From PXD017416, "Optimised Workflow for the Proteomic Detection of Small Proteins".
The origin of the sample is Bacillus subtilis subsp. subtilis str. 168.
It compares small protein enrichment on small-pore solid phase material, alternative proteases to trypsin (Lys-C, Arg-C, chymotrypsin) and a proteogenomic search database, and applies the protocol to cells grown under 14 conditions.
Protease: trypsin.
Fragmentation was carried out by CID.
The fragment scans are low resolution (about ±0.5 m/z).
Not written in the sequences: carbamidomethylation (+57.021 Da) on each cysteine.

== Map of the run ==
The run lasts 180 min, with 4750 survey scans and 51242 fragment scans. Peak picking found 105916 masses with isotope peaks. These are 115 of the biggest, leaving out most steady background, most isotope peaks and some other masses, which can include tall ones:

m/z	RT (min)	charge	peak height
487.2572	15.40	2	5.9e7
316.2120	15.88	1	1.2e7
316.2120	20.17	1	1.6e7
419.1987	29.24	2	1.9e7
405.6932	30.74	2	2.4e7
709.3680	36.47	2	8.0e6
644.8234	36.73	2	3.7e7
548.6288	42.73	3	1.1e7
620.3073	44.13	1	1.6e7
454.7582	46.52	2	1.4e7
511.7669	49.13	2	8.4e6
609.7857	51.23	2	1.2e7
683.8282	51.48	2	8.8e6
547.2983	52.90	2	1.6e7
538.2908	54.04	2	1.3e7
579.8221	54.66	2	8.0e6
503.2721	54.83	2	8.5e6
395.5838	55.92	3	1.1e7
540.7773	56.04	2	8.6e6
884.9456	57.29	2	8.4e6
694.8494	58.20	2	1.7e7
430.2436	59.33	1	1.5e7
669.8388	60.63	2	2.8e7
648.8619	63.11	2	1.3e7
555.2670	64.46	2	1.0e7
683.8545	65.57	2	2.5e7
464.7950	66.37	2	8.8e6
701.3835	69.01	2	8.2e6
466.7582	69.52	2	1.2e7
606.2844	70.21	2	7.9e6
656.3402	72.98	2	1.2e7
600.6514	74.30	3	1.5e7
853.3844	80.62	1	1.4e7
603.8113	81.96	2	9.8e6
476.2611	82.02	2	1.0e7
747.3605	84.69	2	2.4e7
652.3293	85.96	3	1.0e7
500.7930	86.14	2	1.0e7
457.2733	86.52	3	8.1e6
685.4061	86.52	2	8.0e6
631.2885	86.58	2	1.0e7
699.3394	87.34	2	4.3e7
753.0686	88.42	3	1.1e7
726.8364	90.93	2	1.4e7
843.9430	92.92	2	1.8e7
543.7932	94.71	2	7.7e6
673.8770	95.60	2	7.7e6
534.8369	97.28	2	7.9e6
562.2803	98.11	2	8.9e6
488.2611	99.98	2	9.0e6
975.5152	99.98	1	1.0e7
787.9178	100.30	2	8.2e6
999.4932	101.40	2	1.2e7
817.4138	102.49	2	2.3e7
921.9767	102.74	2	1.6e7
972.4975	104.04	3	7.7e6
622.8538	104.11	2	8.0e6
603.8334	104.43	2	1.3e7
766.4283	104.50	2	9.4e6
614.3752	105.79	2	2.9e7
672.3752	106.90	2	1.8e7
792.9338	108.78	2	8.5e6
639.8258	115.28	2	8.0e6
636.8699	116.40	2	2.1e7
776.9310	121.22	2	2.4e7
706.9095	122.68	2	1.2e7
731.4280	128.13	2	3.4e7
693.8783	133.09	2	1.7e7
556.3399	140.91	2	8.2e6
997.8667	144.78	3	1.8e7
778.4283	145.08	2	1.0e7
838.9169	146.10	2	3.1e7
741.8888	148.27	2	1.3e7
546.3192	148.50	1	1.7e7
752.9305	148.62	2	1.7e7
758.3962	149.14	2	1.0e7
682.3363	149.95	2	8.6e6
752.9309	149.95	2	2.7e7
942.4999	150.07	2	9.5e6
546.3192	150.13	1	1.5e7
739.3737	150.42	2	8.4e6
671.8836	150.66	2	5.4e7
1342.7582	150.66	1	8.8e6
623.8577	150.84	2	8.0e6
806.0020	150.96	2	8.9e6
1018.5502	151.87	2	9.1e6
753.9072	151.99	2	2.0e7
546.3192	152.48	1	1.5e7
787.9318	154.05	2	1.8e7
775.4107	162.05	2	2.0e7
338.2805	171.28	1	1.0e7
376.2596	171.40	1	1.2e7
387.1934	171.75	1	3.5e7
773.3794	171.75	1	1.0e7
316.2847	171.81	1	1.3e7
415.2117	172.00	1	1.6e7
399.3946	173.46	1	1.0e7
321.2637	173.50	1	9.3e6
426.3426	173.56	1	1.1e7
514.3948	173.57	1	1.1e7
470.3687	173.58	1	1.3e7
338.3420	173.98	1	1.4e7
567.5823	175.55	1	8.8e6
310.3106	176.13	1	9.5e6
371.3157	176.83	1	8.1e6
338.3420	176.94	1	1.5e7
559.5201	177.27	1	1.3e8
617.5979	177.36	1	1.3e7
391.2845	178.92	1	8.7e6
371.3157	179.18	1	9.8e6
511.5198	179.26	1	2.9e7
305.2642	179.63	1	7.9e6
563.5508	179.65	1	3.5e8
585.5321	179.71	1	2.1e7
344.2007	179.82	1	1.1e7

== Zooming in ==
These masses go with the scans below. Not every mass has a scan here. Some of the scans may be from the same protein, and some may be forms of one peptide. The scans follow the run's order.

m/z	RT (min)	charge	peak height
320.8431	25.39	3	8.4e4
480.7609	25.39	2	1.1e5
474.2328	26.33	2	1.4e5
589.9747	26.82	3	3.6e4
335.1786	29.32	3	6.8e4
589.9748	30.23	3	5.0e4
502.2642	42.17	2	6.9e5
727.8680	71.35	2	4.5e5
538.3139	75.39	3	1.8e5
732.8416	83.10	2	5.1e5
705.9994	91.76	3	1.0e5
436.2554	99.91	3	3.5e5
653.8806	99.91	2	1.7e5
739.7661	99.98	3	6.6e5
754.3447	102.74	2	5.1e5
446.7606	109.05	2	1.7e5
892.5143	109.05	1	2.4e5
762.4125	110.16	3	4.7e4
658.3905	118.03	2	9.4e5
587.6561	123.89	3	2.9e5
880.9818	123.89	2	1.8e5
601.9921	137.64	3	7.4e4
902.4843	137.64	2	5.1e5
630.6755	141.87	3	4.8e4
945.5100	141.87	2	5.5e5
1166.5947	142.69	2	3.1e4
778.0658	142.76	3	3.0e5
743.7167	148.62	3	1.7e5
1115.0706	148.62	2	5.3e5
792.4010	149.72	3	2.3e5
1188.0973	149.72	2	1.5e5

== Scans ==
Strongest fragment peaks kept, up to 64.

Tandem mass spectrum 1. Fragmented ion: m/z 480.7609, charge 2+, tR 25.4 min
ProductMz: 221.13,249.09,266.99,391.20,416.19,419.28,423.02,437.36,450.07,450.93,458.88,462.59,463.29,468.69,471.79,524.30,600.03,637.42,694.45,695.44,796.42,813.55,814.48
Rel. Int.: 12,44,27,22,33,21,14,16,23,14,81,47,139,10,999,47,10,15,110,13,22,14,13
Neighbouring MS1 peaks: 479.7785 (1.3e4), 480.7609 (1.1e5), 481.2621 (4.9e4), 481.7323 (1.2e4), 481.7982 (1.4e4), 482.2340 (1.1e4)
Ion assignments: 249.09 is b2-H2O; 266.99 is b2; 416.19 is y7^2; 419.28 is b4-H2O; 471.79 is parent-H2O^2; 524.30 is y4; 694.45 is y6; 695.44 is y6+i; 796.42 is b7-H2O
Top candidate: EHGITYIK (prob. 99%)
Source protein: Surfactin synthase subunit 2 (srfAB, Q04747)

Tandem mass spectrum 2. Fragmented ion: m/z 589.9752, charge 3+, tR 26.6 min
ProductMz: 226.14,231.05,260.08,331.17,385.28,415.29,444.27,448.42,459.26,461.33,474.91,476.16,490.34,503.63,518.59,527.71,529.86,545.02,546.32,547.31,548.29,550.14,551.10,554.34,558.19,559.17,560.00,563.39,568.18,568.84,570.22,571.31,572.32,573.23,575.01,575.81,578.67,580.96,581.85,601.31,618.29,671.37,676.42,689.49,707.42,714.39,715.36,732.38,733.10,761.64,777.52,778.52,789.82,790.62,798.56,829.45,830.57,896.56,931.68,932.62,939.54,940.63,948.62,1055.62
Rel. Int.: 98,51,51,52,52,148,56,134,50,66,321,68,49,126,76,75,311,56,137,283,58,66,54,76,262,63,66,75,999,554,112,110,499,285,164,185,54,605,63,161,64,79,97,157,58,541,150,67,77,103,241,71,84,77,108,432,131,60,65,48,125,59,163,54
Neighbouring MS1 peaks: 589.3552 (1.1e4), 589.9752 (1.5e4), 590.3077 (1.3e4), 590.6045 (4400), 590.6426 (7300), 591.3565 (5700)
Ion assignments: 260.08 is b2; 331.17 is y4-NH3; 415.29 is y9^2; 459.26 is y5-NH3; 503.63 is b14^3 or y15^3; 547.31 is y6; 548.29 is y6+i; 601.31 is b5; 618.29 is y7; 714.39 is b6; 715.36 is b6+i; 732.38 is y8; 829.45 is y9; 830.57 is y9+i; 939.54 is b8; 940.63 is b8+i
Top candidate: [Carbamyl]-TDRNALPKPNAAQSGGK (prob. 75%) / anything else (prob. 25%)
Source protein: Surfactin synthase subunit 2 (srfAB, Q04747), if the peptide is right

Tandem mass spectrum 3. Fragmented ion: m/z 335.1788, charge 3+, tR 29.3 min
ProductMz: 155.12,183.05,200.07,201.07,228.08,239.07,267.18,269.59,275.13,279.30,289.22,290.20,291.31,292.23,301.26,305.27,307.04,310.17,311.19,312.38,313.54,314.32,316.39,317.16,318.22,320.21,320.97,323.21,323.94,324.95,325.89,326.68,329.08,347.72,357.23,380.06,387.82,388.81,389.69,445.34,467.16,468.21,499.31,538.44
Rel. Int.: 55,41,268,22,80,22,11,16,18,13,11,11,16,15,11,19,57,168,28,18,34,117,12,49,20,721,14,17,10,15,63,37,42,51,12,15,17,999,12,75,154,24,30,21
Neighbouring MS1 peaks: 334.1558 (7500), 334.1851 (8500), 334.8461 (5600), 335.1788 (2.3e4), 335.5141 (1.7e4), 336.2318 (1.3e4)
Ion assignments: -
Top candidate: none found

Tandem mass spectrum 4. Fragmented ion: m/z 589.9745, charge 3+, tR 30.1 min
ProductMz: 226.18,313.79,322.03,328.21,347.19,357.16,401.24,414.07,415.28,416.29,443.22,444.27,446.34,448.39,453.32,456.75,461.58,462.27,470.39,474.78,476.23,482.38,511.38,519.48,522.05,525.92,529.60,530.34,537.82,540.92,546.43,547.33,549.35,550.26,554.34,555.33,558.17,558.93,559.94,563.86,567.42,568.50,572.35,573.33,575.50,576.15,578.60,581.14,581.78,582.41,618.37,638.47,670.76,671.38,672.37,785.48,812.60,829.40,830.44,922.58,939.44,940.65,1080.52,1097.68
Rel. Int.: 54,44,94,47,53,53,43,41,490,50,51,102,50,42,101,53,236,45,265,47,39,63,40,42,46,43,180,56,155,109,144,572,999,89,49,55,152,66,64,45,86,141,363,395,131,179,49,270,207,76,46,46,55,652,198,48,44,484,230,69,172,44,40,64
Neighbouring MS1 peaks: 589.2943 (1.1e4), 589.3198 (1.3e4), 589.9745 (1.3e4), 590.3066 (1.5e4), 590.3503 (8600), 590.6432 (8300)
Ion assignments: 415.28 is y9^2; 470.39 is b8^2; 476.23 is y5; 547.33 is y6; 549.35 is y11^2; 558.17 is b5; 576.15 is b10^2; 618.37 is y7; 671.38 is b6; 672.37 is b6+i; 829.40 is y9; 830.44 is y9+i; 939.44 is b8; 1080.52 is y11-NH3; 1097.68 is y11
Top candidate: TDRNALPK[Carbamyl]PNAAQSGGK (prob. 40%) / anything else (prob. 60%)
Source protein: Surfactin synthase subunit 2 (srfAB, Q04747), if the peptide is right

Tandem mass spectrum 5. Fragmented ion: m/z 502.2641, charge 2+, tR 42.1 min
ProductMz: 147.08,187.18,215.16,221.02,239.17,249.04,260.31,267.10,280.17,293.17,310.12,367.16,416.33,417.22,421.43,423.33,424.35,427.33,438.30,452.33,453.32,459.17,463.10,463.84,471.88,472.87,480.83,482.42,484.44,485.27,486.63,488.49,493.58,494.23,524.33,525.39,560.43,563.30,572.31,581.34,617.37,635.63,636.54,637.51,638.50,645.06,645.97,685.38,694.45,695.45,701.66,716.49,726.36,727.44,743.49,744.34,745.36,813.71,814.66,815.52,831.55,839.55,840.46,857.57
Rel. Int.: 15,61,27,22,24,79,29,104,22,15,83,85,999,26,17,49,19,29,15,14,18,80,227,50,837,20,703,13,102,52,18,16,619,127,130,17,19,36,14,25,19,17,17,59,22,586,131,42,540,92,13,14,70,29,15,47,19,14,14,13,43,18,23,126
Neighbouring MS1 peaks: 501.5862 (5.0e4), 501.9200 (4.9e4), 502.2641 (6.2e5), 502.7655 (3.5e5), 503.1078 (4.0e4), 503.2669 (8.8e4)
Relative to scan 1, this peptide measures about 43.01 Da heavier. Shared peaks include scan 1's y4, y6 and y7^2. Moved by the same mass: scan 1's b2 to 310.12.
Ion assignments: 260.31 is y2; 310.12 is b2; 367.16 is b3; 416.33 is y7^2; 423.33 is y3; 424.35 is y3+i; 493.58 is parent-H2O^2; 494.23 is parent-NH3^2; 524.33 is y4; 525.39 is y4+i; 563.30 is b5-H2O; 581.34 is b5; 637.51 is y5; 638.50 is y5+i; 694.45 is y6; 695.45 is y6+i; 726.36 is b6-H2O; 727.44 is b6-H2O+i; 744.34 is b6; 745.36 is b6+i; 831.55 is y7; 840.46 is b7-NH3; 857.57 is b7
Top candidate: [Carbamyl]-EHGITYIK (prob. 85%) / anything else (prob. 15%)
Source protein: Surfactin synthase subunit 2 (srfAB, Q04747)

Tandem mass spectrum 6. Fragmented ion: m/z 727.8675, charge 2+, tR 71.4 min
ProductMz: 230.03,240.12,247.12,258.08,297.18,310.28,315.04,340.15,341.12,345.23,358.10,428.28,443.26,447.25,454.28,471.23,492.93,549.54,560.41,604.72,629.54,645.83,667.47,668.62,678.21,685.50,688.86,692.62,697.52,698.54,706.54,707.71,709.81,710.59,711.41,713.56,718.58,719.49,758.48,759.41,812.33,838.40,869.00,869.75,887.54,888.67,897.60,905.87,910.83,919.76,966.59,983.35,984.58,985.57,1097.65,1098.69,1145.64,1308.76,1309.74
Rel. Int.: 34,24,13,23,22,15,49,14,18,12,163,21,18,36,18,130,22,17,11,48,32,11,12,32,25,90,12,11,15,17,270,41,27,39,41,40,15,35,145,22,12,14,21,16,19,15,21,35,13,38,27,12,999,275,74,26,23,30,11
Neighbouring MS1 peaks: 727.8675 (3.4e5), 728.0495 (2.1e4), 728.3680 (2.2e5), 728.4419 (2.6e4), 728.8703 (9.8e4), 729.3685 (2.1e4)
Ion assignments: 230.03 is b2; 358.10 is b3; 447.25 is y3; 471.23 is b4; 492.93 is y8^2; 758.48 is y6; 759.41 is y6+i; 966.59 is y8-H2O; 984.58 is y8; 985.57 is y8+i; 1097.65 is y9; 1098.69 is y9+i; 1145.64 is b10; 1308.76 is b11; 1309.74 is b11+i
Top candidate: [Carbamyl]-GEQLPEPTLHYK (prob. 85%) / anything else (prob. 15%)
Source protein: Surfactin synthase subunit 2 (srfAB, Q04747)

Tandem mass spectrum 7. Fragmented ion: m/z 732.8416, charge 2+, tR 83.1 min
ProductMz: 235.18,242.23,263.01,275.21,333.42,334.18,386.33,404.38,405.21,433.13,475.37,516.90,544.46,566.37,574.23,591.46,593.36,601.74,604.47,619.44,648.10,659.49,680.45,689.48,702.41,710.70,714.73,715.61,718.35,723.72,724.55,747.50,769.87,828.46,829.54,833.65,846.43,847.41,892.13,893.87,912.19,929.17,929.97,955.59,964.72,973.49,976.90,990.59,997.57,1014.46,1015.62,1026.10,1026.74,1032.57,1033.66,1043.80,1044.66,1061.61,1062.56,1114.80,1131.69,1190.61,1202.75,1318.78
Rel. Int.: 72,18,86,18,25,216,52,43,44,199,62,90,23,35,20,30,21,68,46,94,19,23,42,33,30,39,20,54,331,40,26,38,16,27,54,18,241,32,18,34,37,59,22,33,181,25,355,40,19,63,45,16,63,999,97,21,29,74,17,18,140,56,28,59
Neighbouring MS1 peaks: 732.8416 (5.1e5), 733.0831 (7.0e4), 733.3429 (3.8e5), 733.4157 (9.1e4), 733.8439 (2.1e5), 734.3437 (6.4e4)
Ion assignments: 235.18 is a2; 263.01 is b2; 275.21 is y2; 334.18 is b3; 386.33 is y3-H2O; 404.38 is y3; 405.21 is a4; 433.13 is b4; 475.37 is y4; 516.90 is y8^2; 566.37 is y9^2; 591.46 is a5; 604.47 is y5; 619.44 is b5; 718.35 is y6; 747.50 is b6; 828.46 is y7-H2O; 829.54 is y7-NH3; 846.43 is y7; 847.41 is y7+i; 973.49 is b8-NH3; 990.59 is b8; 1014.46 is y8-H2O; 1032.57 is y8; 1033.66 is y8+i; 1044.66 is b9-NH3; 1061.61 is b9; 1062.56 is b9+i; 1131.69 is y9; 1190.61 is b10; 1202.75 is y10; 1318.78 is b11
Top candidate: DFAVWQNEAEQK (prob. 99%)
Source protein: Surfactin synthase subunit 2 (srfAB, Q04747)

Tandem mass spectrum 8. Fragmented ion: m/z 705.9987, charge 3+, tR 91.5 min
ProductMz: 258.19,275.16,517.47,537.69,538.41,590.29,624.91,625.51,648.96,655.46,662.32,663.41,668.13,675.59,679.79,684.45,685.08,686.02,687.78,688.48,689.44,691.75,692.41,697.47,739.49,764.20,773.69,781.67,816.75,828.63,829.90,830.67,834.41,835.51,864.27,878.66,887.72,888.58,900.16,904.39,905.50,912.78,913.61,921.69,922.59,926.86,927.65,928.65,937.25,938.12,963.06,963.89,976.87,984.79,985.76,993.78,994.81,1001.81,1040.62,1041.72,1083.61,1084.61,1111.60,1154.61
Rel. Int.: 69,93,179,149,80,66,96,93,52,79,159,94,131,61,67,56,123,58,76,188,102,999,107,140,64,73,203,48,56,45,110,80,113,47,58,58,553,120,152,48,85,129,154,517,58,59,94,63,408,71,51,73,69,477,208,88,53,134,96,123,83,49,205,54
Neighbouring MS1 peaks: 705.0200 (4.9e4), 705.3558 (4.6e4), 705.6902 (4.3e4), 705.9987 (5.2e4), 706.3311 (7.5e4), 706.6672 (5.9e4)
Ion assignments: 258.19 is y2-NH3; 275.16 is y2; 517.47 is y9^2; 590.29 is y5; 655.46 is y11^2; 668.13 is y17^3; 697.47 is b12-H2O^2; 773.69 is y13^2; 828.63 is b14^2; 829.90 is y14^2; 834.41 is y7; 835.51 is y7+i; 887.72 is y15^2; 921.69 is b16^2; 937.25 is y16^2; 1001.81 is y17^2; 1083.61 is b9; 1084.61 is b9+i; 1154.61 is b10
Top candidate: [Carbamyl]-AEVDLHVFEAKEDEADQK (prob. 80%) / anything else (prob. 20%)
Source protein: Surfactin synthase subunit 2 (srfAB, Q04747), if the peptide is right

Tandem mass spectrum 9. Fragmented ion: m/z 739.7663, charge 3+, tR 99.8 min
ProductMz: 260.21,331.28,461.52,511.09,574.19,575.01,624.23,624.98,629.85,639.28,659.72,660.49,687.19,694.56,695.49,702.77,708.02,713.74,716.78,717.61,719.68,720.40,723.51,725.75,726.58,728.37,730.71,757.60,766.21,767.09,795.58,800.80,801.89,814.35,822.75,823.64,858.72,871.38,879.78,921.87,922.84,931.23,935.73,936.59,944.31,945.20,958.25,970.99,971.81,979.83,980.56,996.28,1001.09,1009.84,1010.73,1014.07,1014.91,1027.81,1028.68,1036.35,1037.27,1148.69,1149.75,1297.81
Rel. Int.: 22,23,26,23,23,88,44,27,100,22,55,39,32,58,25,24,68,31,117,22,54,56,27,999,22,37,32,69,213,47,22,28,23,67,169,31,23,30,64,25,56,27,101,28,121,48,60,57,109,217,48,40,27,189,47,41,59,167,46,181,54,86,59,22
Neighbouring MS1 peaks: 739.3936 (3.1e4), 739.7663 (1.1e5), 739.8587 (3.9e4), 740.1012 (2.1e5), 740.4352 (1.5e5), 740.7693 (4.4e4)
Ion assignments: 260.21 is y2; 331.28 is y3; 574.19 is y5; 629.85 is b18^3; 716.78 is b14^2; 766.21 is b15^2; 822.75 is b16^2; 944.31 is b18^2; 979.83 is b19^2; 1009.84 is y20^2; 1027.81 is y10 or b20-NH3^2; 1036.35 is b20^2
Top candidate: [Carbamyl]-RPTIGRPIANAGALVLNEALK (prob. 80%) / anything else (prob. 20%)
Source protein: Surfactin synthase subunit 2 (srfAB, Q04747), if the peptide is right

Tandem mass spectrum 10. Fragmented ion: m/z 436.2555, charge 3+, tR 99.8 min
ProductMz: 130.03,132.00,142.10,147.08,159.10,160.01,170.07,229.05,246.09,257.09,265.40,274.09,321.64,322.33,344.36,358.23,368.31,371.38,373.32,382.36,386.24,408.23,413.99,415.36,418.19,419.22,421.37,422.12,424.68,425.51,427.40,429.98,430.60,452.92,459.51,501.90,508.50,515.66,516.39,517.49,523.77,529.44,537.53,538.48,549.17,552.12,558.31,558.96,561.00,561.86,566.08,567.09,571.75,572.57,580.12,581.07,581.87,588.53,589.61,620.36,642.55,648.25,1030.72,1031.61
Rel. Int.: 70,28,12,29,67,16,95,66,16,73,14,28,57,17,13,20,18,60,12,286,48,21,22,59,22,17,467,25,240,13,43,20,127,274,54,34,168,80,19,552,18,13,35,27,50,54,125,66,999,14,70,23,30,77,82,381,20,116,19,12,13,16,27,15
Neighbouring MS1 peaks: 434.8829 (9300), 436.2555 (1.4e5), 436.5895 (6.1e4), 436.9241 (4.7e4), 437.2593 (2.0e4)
Ion assignments: 130.03 is y1-NH3; 147.08 is y1; 274.09 is b2; 321.64 is y5^2; 371.38 is y6^2; 430.60 is parent-H2O^3; 452.92 is y7^2; 508.50 is y8-H2O^2; 515.66 is b8-H2O^2 or b8-NH3^2; 517.49 is y8^2; 561.00 is y9^2; 566.08 is b4; 567.09 is b4+i; 581.07 is b9^2
Top candidate: WSEYVLRLLK (prob. 99%)
Source protein: Surfactin synthase subunit 2 (srfAB, Q04747)

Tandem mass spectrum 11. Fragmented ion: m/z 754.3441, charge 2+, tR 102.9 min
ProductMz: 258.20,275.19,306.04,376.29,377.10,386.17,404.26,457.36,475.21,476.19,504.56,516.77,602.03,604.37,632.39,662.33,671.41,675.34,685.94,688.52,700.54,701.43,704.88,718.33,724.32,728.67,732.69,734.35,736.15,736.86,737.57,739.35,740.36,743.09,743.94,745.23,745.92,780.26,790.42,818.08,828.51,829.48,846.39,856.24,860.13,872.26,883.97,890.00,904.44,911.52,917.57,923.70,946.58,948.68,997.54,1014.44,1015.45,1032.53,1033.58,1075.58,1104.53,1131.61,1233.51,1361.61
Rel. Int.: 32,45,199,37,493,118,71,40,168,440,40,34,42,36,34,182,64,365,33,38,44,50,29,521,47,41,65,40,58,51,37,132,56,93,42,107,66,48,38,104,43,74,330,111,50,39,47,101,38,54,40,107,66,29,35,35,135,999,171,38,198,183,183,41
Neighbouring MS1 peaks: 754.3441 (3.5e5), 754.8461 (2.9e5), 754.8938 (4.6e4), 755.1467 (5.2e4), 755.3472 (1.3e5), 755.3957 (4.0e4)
Relative to scan 7, this peptide measures about 43.01 Da heavier. Shared peaks include scan 7's y3, y4, y5, y6, y7, y8, y8^2 and y9. Moved by the same mass: that scan's b2 to 306.04, b3 to 377.10, b4 to 476.19, b5 to 662.33, b6 to 790.42.
Ion assignments: 258.20 is y2-NH3; 275.19 is y2; 306.04 is b2; 377.10 is b3; 386.17 is y3-H2O; 404.26 is y3; 475.21 is y4; 476.19 is b4; 516.77 is y8^2; 604.37 is y5; 662.33 is b5; 675.34 is y11^2; 718.33 is y6; 745.23 is parent-H2O^2; 790.42 is b6; 846.39 is y7; 904.44 is b7; 1014.44 is y8-H2O; 1015.45 is b8-H2O or y8-NH3; 1032.53 is y8; 1033.58 is y8+i; 1104.53 is b9; 1131.61 is y9; 1233.51 is b10; 1361.61 is b11
Top candidate: [Carbamyl]-DFAVWQNEAEQK (prob. 90%)
Source protein: Surfactin synthase subunit 2 (srfAB, Q04747)

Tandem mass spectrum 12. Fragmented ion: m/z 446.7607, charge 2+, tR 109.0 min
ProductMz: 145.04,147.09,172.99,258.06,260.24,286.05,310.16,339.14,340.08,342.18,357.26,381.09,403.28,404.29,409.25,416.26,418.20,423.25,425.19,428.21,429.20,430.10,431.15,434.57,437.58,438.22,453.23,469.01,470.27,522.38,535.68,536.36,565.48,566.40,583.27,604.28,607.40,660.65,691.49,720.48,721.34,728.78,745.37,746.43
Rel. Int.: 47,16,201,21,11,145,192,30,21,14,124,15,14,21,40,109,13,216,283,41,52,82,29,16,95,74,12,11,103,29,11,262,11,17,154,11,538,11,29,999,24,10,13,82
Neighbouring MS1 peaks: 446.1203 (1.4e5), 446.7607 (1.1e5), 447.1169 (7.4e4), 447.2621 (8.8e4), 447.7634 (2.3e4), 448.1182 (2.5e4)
Ion assignments: 145.04 is a1; 147.09 is y1; 172.99 is b1; 258.06 is a2; 286.05 is b2; 310.16 is y2; 339.14 is b3-H2O; 357.26 is b3; 423.25 is y3; 437.58 is parent-H2O^2; 470.27 is b4; 536.36 is y4; 583.27 is b5; 607.40 is y5; 720.48 is y6; 721.34 is y6+i; 746.43 is b6
Top candidate: [Carbamyl]-ELALLYK (prob. 90%)
Source protein: Surfactin synthase subunit 2 (srfAB, Q04747)

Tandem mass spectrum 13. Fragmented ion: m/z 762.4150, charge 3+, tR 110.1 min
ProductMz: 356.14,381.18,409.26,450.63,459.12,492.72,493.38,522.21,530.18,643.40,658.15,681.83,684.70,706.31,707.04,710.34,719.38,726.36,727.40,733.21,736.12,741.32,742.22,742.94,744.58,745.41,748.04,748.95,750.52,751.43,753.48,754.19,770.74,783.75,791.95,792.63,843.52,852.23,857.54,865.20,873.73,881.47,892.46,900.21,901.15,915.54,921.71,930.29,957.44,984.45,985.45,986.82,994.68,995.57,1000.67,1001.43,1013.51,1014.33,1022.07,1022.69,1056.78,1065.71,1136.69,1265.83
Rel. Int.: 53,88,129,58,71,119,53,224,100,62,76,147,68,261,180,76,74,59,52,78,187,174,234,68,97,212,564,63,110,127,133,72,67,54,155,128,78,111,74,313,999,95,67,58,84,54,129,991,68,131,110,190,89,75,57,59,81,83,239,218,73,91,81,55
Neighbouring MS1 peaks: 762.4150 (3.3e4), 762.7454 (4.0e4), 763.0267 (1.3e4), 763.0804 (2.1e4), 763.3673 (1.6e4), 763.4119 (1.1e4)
Ion assignments: 409.26 is b4-H2O or y10^3; 492.72 is y8^2; 643.40 is y5-H2O; 658.15 is y16^3; 681.83 is y17^3; 706.31 is y12^2; 741.32 is y6-NH3; 791.95 is y13^2; 857.54 is b7-NH3; 873.73 is y14^2; 930.29 is y15^2; 984.45 is y8; 986.82 is y16^2; 1022.07 is y17^2
Top candidate: ELALLYK[Carbamyl]GEQLPEPTLHYK (prob. 40%) / anything else (prob. 60%)
Source protein: Surfactin synthase subunit 2 (srfAB, Q04747), if the peptide is right

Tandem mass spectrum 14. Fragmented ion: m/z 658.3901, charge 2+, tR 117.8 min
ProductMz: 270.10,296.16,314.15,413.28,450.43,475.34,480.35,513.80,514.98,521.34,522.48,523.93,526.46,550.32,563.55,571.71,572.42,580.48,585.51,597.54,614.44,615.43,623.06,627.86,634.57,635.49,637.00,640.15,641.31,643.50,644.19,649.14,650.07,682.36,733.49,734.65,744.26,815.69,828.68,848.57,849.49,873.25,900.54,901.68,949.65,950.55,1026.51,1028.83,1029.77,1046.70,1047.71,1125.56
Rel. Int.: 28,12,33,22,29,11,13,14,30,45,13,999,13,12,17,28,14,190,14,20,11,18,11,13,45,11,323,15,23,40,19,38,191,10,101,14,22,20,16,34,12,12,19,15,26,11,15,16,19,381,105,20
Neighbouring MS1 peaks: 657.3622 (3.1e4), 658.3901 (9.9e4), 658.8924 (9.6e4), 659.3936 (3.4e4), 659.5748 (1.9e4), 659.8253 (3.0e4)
Ion assignments: 270.10 is b2; 514.98 is y9-H2O^2; 521.34 is y4; 522.48 is y4+i; 523.93 is y9^2; 580.48 is y10^2; 634.57 is y5; 635.49 is y5+i; 733.49 is y6; 734.65 is y6+i; 949.65 is y8; 950.55 is y8+i; 1046.70 is y9; 1047.71 is y9+i
Top candidate: [Carbamyl]-IIPTDVIAFRK (prob. 45%) / [Carbamyl]-IIPTDVLAFRK (prob. 45%) / anything else (prob. 10%)
The I/L forms fit the peaks equally well.
Source protein: Surfactin synthase subunit 2 (srfAB, Q04747)

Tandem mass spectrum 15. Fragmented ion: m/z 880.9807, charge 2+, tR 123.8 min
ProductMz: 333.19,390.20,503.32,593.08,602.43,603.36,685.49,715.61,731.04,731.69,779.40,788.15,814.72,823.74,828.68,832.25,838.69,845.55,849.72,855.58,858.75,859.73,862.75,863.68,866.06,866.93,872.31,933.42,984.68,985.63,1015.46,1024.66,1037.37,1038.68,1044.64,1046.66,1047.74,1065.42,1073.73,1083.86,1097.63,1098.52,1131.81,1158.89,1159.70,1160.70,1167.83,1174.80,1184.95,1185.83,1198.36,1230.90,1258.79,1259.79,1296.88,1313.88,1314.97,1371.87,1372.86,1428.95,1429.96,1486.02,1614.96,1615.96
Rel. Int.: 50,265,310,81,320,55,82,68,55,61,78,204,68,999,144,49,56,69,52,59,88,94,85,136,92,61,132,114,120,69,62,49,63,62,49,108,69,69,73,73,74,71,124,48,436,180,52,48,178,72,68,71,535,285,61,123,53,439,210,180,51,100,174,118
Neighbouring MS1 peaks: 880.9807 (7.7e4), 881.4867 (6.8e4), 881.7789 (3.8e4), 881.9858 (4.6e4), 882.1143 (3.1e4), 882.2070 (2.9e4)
Ion assignments: 333.19 is y3; 390.20 is y4; 503.32 is y5; 593.08 is y11^2; 602.43 is y6; 603.36 is y6+i; 715.61 is y7; 731.04 is y13^2; 788.15 is y14^2; 814.72 is y15-H2O^2; 823.74 is y15^2; 828.68 is y8; 872.31 is parent-H2O^2; 933.42 is b8; 984.68 is y9; 985.63 is y9+i; 1046.66 is b9; 1047.74 is b9+i; 1159.70 is b10; 1160.70 is b10+i; 1167.83 is y11-NH3; 1184.95 is y11; 1185.83 is y11+i; 1258.79 is b11; 1259.79 is b11+i; 1296.88 is y12-NH3; 1313.88 is y12; 1314.97 is y12+i; 1371.87 is b12; 1372.86 is b12+i; 1428.95 is b13; 1429.96 is b13+i; 1486.02 is b14; 1614.96 is b15; 1615.96 is b15+i
Top candidate: DANFESLRLIVLGGEK (prob. 99%)
Source protein: Surfactin synthase subunit 2 (srfAB, Q04747)

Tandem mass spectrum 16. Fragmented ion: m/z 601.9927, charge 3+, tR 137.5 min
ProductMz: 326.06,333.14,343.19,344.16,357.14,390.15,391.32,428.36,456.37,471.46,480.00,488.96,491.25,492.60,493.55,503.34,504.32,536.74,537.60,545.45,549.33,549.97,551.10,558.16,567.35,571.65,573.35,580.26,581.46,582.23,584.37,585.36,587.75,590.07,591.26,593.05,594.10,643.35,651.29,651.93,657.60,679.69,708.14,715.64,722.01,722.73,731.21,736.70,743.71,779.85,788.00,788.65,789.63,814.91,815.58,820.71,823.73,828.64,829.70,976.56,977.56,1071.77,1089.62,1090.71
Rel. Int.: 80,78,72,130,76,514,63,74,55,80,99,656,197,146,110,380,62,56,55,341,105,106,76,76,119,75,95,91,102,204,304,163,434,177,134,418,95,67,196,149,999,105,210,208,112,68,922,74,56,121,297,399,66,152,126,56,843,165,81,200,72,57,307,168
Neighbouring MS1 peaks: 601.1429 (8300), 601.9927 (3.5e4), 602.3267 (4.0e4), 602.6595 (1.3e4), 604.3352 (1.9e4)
Against scan 15, this peptide measures about 43.01 Da heavier. Shared peaks include that scan's y4, y5, y7, y8, y11^2, y13^2, y14^2 and y15^2. Moved by the same mass: that scan's b8 to 976.56, b9 to 1089.62.
Ion assignments: 333.14 is y3; 344.16 is b3; 390.15 is y4; 391.32 is y4+i; 480.00 is b8-H2O^2; 488.96 is b8^2; 491.25 is b4; 503.34 is y5; 504.32 is y5+i; 545.45 is b9^2; 549.33 is y10^2 or y15^3; 593.05 is y11^2; 651.29 is b11^2; 657.60 is y12^2; 708.14 is b12^2; 715.64 is y7; 722.01 is y13-H2O^2; 731.21 is y13^2; 736.70 is b13^2; 788.00 is y14^2; 823.73 is y15^2; 828.64 is y8; 976.56 is b8; 977.56 is b8+i; 1089.62 is b9; 1090.71 is b9+i
Top candidate: [Carbamyl]-DANFESLRLIVLGGEK (prob. 85%) / anything else (prob. 15%)
Source protein: Surfactin synthase subunit 2 (srfAB, Q04747)

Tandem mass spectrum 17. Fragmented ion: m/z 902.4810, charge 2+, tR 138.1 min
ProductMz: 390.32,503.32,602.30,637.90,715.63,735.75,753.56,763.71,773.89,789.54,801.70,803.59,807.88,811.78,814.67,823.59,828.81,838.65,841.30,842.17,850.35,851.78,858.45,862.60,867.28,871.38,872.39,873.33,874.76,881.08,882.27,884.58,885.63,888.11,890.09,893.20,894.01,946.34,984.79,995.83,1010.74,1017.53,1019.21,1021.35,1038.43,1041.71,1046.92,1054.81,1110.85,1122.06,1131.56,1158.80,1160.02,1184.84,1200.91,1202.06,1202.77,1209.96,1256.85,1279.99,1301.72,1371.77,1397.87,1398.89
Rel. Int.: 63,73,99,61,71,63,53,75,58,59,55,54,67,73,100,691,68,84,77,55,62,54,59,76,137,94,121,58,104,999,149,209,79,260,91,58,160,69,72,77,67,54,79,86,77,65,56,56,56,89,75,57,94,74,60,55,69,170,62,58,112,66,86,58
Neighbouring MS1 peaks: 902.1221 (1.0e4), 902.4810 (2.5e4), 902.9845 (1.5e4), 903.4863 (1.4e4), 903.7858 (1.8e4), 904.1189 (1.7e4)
The same neutral mass as scan 16, at another charge. Recurring here: scan 16's y4, y5, y7 and y15^2.
Ion assignments: 390.32 is y4; 503.32 is y5; 602.30 is y6 or b5-H2O; 715.63 is y7; 814.67 is y15-H2O^2; 823.59 is y15^2; 984.79 is y9; 1202.77 is b10; 1301.72 is b11; 1397.87 is b12-NH3; 1398.89 is b12-NH3+i
Top candidate: [Carbamyl]-DANFESLRLIVLGGEK (prob. 85%) / anything else (prob. 15%)
Source protein: Surfactin synthase subunit 2 (srfAB, Q04747)

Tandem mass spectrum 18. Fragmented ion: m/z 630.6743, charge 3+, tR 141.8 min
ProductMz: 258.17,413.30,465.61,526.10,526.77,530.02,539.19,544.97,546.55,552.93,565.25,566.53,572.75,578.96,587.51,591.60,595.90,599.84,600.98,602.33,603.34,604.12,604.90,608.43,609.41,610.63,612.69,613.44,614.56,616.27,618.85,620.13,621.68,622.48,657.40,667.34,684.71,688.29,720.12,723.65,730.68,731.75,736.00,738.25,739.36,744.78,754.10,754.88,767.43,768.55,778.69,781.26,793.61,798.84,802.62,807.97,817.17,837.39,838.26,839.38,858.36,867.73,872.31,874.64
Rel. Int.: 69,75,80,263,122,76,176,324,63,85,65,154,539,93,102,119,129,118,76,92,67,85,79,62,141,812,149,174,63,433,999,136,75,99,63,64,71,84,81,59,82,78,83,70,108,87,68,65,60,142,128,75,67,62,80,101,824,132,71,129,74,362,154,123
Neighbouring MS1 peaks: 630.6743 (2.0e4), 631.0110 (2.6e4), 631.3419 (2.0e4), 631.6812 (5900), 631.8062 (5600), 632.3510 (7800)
Ion assignments: 258.17 is b2; 544.97 is y15^3; 578.96 is y16^3; 720.12 is b13^2; 738.25 is y7; 768.55 is y14^2; 817.17 is y15^2; 837.39 is y8; 838.26 is y8+i; 839.38 is b7; 867.73 is y16^2; 872.31 is b16^2
Top candidate: [Carbamyl]-LTPSLFHTIVNTASFAK (prob. 85%) / anything else (prob. 15%)
Source protein: Surfactin synthase subunit 2 (srfAB, Q04747)

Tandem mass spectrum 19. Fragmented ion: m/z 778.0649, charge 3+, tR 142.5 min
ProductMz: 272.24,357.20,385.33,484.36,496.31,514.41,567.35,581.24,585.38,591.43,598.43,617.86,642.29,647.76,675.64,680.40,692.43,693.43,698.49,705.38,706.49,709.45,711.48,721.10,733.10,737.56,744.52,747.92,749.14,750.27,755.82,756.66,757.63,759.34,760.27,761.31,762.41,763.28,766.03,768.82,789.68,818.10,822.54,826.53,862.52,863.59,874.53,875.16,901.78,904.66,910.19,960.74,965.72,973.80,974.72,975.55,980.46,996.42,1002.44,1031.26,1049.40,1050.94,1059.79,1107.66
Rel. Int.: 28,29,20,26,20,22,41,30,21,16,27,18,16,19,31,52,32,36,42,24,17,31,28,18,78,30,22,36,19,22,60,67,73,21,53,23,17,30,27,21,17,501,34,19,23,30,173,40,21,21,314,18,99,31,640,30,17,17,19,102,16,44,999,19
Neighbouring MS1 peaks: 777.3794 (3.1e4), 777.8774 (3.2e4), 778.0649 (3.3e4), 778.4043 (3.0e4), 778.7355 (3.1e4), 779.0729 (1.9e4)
Ion assignments: 272.24 is b3; 484.36 is y4; 514.41 is b5; 675.64 is y12^2; 698.49 is b7; 711.48 is y7; 733.10 is y13^2; 755.82 is b8; 818.10 is y15^2; 874.53 is y16^2; 910.19 is y17^2; 965.72 is b10-H2O or y18-H2O^2; 973.80 is y9; 974.72 is y18^2; 1031.26 is y19^2; 1059.79 is y20^2
Top candidate: TLGIEAIGIDDNFFDLGGHSLK (prob. 99%)
Source protein: Surfactin synthase subunit 2 (srfAB, Q04747)

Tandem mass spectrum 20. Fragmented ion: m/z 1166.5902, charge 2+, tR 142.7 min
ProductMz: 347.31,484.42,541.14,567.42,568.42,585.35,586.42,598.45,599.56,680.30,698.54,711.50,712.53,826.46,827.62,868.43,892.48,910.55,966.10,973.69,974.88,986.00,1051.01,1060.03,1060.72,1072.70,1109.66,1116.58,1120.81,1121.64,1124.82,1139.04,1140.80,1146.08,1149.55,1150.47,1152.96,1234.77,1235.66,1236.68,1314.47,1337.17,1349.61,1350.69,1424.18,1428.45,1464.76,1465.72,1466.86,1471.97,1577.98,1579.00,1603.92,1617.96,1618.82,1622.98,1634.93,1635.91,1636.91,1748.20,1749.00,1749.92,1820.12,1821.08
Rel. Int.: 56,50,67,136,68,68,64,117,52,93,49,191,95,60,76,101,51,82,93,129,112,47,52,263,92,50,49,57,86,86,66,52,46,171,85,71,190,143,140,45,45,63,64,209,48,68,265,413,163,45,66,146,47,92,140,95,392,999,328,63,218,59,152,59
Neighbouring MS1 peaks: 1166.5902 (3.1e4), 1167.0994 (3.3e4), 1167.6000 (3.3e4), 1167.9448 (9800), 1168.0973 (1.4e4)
The same neutral mass as scan 19, in a different charge state and at about the same time. The peaks in common include that scan's b7, y4, y7 and y9.
Ion assignments: 347.31 is y3; 484.42 is y4; 567.42 is b6-H2O; 585.35 is b6; 598.45 is y6; 599.56 is y6+i; 698.54 is b7; 711.50 is y7; 712.53 is y7+i; 826.46 is y8; 973.69 is y9; 1120.81 is y10; 1234.77 is y11; 1349.61 is y12; 1464.76 is y13; 1577.98 is y14; 1603.92 is b15-H2O; 1617.96 is y15-NH3; 1634.93 is y15
Top candidate: TLGIEAIGIDDNFFDLGGHSLK (prob. 99%)
Source protein: Surfactin synthase subunit 2 (srfAB, Q04747)

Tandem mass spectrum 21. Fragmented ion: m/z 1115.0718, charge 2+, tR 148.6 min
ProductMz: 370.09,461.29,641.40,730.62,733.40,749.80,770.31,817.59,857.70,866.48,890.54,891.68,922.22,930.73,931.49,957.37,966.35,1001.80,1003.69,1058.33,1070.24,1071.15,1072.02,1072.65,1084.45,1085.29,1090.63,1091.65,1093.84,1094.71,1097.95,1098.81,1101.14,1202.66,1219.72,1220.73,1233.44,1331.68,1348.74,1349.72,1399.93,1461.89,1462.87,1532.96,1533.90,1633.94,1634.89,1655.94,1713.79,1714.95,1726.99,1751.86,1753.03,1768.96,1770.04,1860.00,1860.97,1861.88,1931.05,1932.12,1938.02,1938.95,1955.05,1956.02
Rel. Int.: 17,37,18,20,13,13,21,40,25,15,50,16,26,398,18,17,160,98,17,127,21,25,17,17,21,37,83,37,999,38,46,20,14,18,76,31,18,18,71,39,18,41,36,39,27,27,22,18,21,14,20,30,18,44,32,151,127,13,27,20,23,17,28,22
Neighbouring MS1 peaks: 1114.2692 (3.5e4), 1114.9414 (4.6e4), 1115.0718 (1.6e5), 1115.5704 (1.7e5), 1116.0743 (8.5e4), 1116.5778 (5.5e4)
Ion assignments: 461.29 is y3; 730.62 is y5; 817.59 is y13^2; 890.54 is y6; 891.68 is y6+i; 930.73 is y15^2; 966.35 is y16^2; 1001.80 is y17^2; 1003.69 is y7; 1058.33 is y18^2; 1090.63 is y8; 1091.65 is y8+i; 1219.72 is y9; 1220.73 is y9+i; 1348.74 is y10; 1349.72 is y10+i; 1461.89 is y11; 1462.87 is y11+i; 1532.96 is y12; 1533.90 is y12+i; 1633.94 is y13; 1634.89 is y13+i; 1655.94 is b15; 1751.86 is b16-NH3; 1753.03 is b16-NH3+i; 1768.96 is b16; 1770.04 is b16+i; 1860.00 is y15; 1860.97 is y15+i; 1931.05 is y16; 1932.12 is y16+i; 1938.02 is b17-NH3; 1938.95 is b17-NH3+i; 1955.05 is b17; 1956.02 is b17+i
Top candidate: [Carbamyl]-ALAAPETALEESLCRIWQK (prob. 85%) / anything else (prob. 15%)
Source protein: Surfactin synthase subunit 2 (srfAB, Q04747)

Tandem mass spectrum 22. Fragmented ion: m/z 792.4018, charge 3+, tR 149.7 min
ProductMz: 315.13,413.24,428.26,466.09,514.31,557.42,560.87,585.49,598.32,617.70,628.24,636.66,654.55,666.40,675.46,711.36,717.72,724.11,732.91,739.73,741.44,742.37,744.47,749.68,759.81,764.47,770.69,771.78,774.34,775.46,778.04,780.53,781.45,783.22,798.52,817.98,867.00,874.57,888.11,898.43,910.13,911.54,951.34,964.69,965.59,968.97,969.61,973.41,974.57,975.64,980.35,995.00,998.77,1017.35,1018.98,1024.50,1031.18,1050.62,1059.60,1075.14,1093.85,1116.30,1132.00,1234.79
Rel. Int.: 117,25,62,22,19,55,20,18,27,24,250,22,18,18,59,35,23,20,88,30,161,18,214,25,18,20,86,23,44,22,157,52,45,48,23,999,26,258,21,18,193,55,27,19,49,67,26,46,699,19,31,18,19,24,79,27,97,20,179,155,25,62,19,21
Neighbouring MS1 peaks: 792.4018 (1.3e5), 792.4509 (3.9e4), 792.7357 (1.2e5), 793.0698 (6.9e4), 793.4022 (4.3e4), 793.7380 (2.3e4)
Against scan 19, this peptide measures about 43.01 Da heavier. Shared peaks include scan 19's y12^2, y13^2, y15^2, y16^2, y17^2, y18^2, y19^2 and y20^2. Moved by the same mass: scan 19's b3 to 315.13, b5 to 557.42, b7 to 741.44, b8 to 798.52.
Ion assignments: 315.13 is b3; 428.26 is b4; 557.42 is b5; 560.87 is y10^2; 598.32 is y6; 628.24 is b12^2 or b6; 675.46 is y12^2; 711.36 is y7; 732.91 is y13^2; 741.44 is b7; 742.37 is b7+i; 744.47 is y21^3; 798.52 is b8; 817.98 is y15^2; 874.57 is y16^2; 910.13 is y17^2; 911.54 is b9; 973.41 is y9; 974.57 is y18^2; 1031.18 is y19^2; 1059.60 is y20^2; 1116.30 is y21^2
Top candidate: [Carbamyl]-TLGIEAIGIDDNFFDLGGHSLK (prob. 90%)
Source protein: Surfactin synthase subunit 2 (srfAB, Q04747)

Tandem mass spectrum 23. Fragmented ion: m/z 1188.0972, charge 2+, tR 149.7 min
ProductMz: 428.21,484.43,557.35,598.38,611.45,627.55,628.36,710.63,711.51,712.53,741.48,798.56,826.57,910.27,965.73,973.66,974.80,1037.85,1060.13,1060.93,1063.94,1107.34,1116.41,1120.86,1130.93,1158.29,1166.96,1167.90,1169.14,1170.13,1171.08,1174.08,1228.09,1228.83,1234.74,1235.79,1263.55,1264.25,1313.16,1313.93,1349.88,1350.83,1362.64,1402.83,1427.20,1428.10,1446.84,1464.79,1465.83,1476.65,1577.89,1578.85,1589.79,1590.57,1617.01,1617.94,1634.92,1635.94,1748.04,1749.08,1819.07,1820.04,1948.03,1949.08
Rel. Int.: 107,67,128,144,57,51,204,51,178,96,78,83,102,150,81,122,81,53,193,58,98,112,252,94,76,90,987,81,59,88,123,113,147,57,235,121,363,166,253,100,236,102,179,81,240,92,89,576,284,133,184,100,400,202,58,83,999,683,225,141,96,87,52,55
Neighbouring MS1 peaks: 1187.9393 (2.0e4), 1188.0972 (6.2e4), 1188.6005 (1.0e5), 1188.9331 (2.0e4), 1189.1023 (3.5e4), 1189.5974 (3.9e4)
The same neutral mass as scan 22, in a different charge state and at about the same time. Shared peaks include that scan's b5, b7, b8, y6, y7, y9, y17^2 and y21^2.
Ion assignments: 428.21 is b4; 484.43 is y4; 557.35 is b5; 598.38 is y6; 611.45 is b6-NH3; 628.36 is b6; 711.51 is y7; 712.53 is y7+i; 741.48 is b7; 798.56 is b8; 826.57 is y8; 910.27 is y17^2; 965.73 is y18-H2O^2; 973.66 is y9; 974.80 is y9+i; 1107.34 is y21-H2O^2; 1116.41 is y21^2; 1120.86 is y10; 1234.74 is y11; 1235.79 is y11+i; 1349.88 is y12; 1350.83 is y12+i; 1402.83 is b13; 1446.84 is y13-H2O; 1464.79 is y13; 1465.83 is y13+i; 1577.89 is y14; 1578.85 is y14+i; 1617.01 is y15-H2O; 1617.94 is y15-NH3; 1634.92 is y15; 1635.94 is y15+i; 1748.04 is y16; 1749.08 is y16+i; 1819.07 is y17; 1820.04 is y17+i; 1948.03 is y18; 1949.08 is y18+i
Top candidate: [Carbamyl]-TLGIEAIGIDDNFFDLGGHSLK (prob. 85%) / anything else (prob. 15%)
Source protein: Surfactin synthase subunit 2 (srfAB, Q04747)

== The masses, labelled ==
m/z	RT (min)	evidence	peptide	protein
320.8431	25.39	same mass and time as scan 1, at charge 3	EHGITYIK	srfAB
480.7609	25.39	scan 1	EHGITYIK	srfAB
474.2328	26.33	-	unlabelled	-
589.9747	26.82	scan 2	[Carbamyl]-TDRNALPKPNAAQSGGK (uncertain)	srfAB, if the peptide is right
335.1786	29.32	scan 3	unlabelled	-
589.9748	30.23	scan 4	TDRNALPK[Carbamyl]PNAAQSGGK (only a guess)	srfAB, if the peptide is right
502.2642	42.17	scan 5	[Carbamyl]-EHGITYIK	srfAB
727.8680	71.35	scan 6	[Carbamyl]-GEQLPEPTLHYK	srfAB
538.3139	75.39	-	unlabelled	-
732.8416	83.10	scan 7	DFAVWQNEAEQK	srfAB
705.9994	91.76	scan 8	[Carbamyl]-AEVDLHVFEAKEDEADQK (uncertain)	srfAB, if the peptide is right
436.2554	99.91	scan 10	WSEYVLRLLK	srfAB
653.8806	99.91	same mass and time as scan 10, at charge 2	WSEYVLRLLK	srfAB
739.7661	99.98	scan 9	[Carbamyl]-RPTIGRPIANAGALVLNEALK (uncertain)	srfAB, if the peptide is right
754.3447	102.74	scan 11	[Carbamyl]-DFAVWQNEAEQK	srfAB
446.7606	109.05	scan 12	[Carbamyl]-ELALLYK	srfAB
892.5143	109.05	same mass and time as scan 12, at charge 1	[Carbamyl]-ELALLYK	srfAB
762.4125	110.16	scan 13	ELALLYK[Carbamyl]GEQLPEPTLHYK (only a guess)	srfAB, if the peptide is right
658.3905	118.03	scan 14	[Carbamyl]-IIPTDVIAFRK (I or L uncertain)	srfAB
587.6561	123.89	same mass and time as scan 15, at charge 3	DANFESLRLIVLGGEK	srfAB
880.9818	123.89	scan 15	DANFESLRLIVLGGEK	srfAB
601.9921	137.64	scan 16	[Carbamyl]-DANFESLRLIVLGGEK	srfAB
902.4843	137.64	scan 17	[Carbamyl]-DANFESLRLIVLGGEK	srfAB
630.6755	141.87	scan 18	[Carbamyl]-LTPSLFHTIVNTASFAK	srfAB
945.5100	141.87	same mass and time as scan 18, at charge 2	[Carbamyl]-LTPSLFHTIVNTASFAK	srfAB
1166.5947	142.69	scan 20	TLGIEAIGIDDNFFDLGGHSLK	srfAB
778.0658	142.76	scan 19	TLGIEAIGIDDNFFDLGGHSLK	srfAB
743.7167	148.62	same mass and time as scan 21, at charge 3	[Carbamyl]-ALAAPETALEESLCRIWQK	srfAB
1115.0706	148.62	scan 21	[Carbamyl]-ALAAPETALEESLCRIWQK	srfAB
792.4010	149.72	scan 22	[Carbamyl]-TLGIEAIGIDDNFFDLGGHSLK	srfAB
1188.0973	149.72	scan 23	[Carbamyl]-TLGIEAIGIDDNFFDLGGHSLK	srfAB

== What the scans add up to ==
- Scans 1, 5, 6, 7, 10, 11, 12, 14, 15, 16, 17, 18, 19, 20, 21, 22 and 23: 10 peptides of Surfactin synthase subunit 2 (srfAB, Q04747). These scans cover residues 1726-1777, 2002-2042, 2236-2266 and 2493-2502 of its 3583 residues. Scans 2, 4, 8, 9 and 13 may belong here too.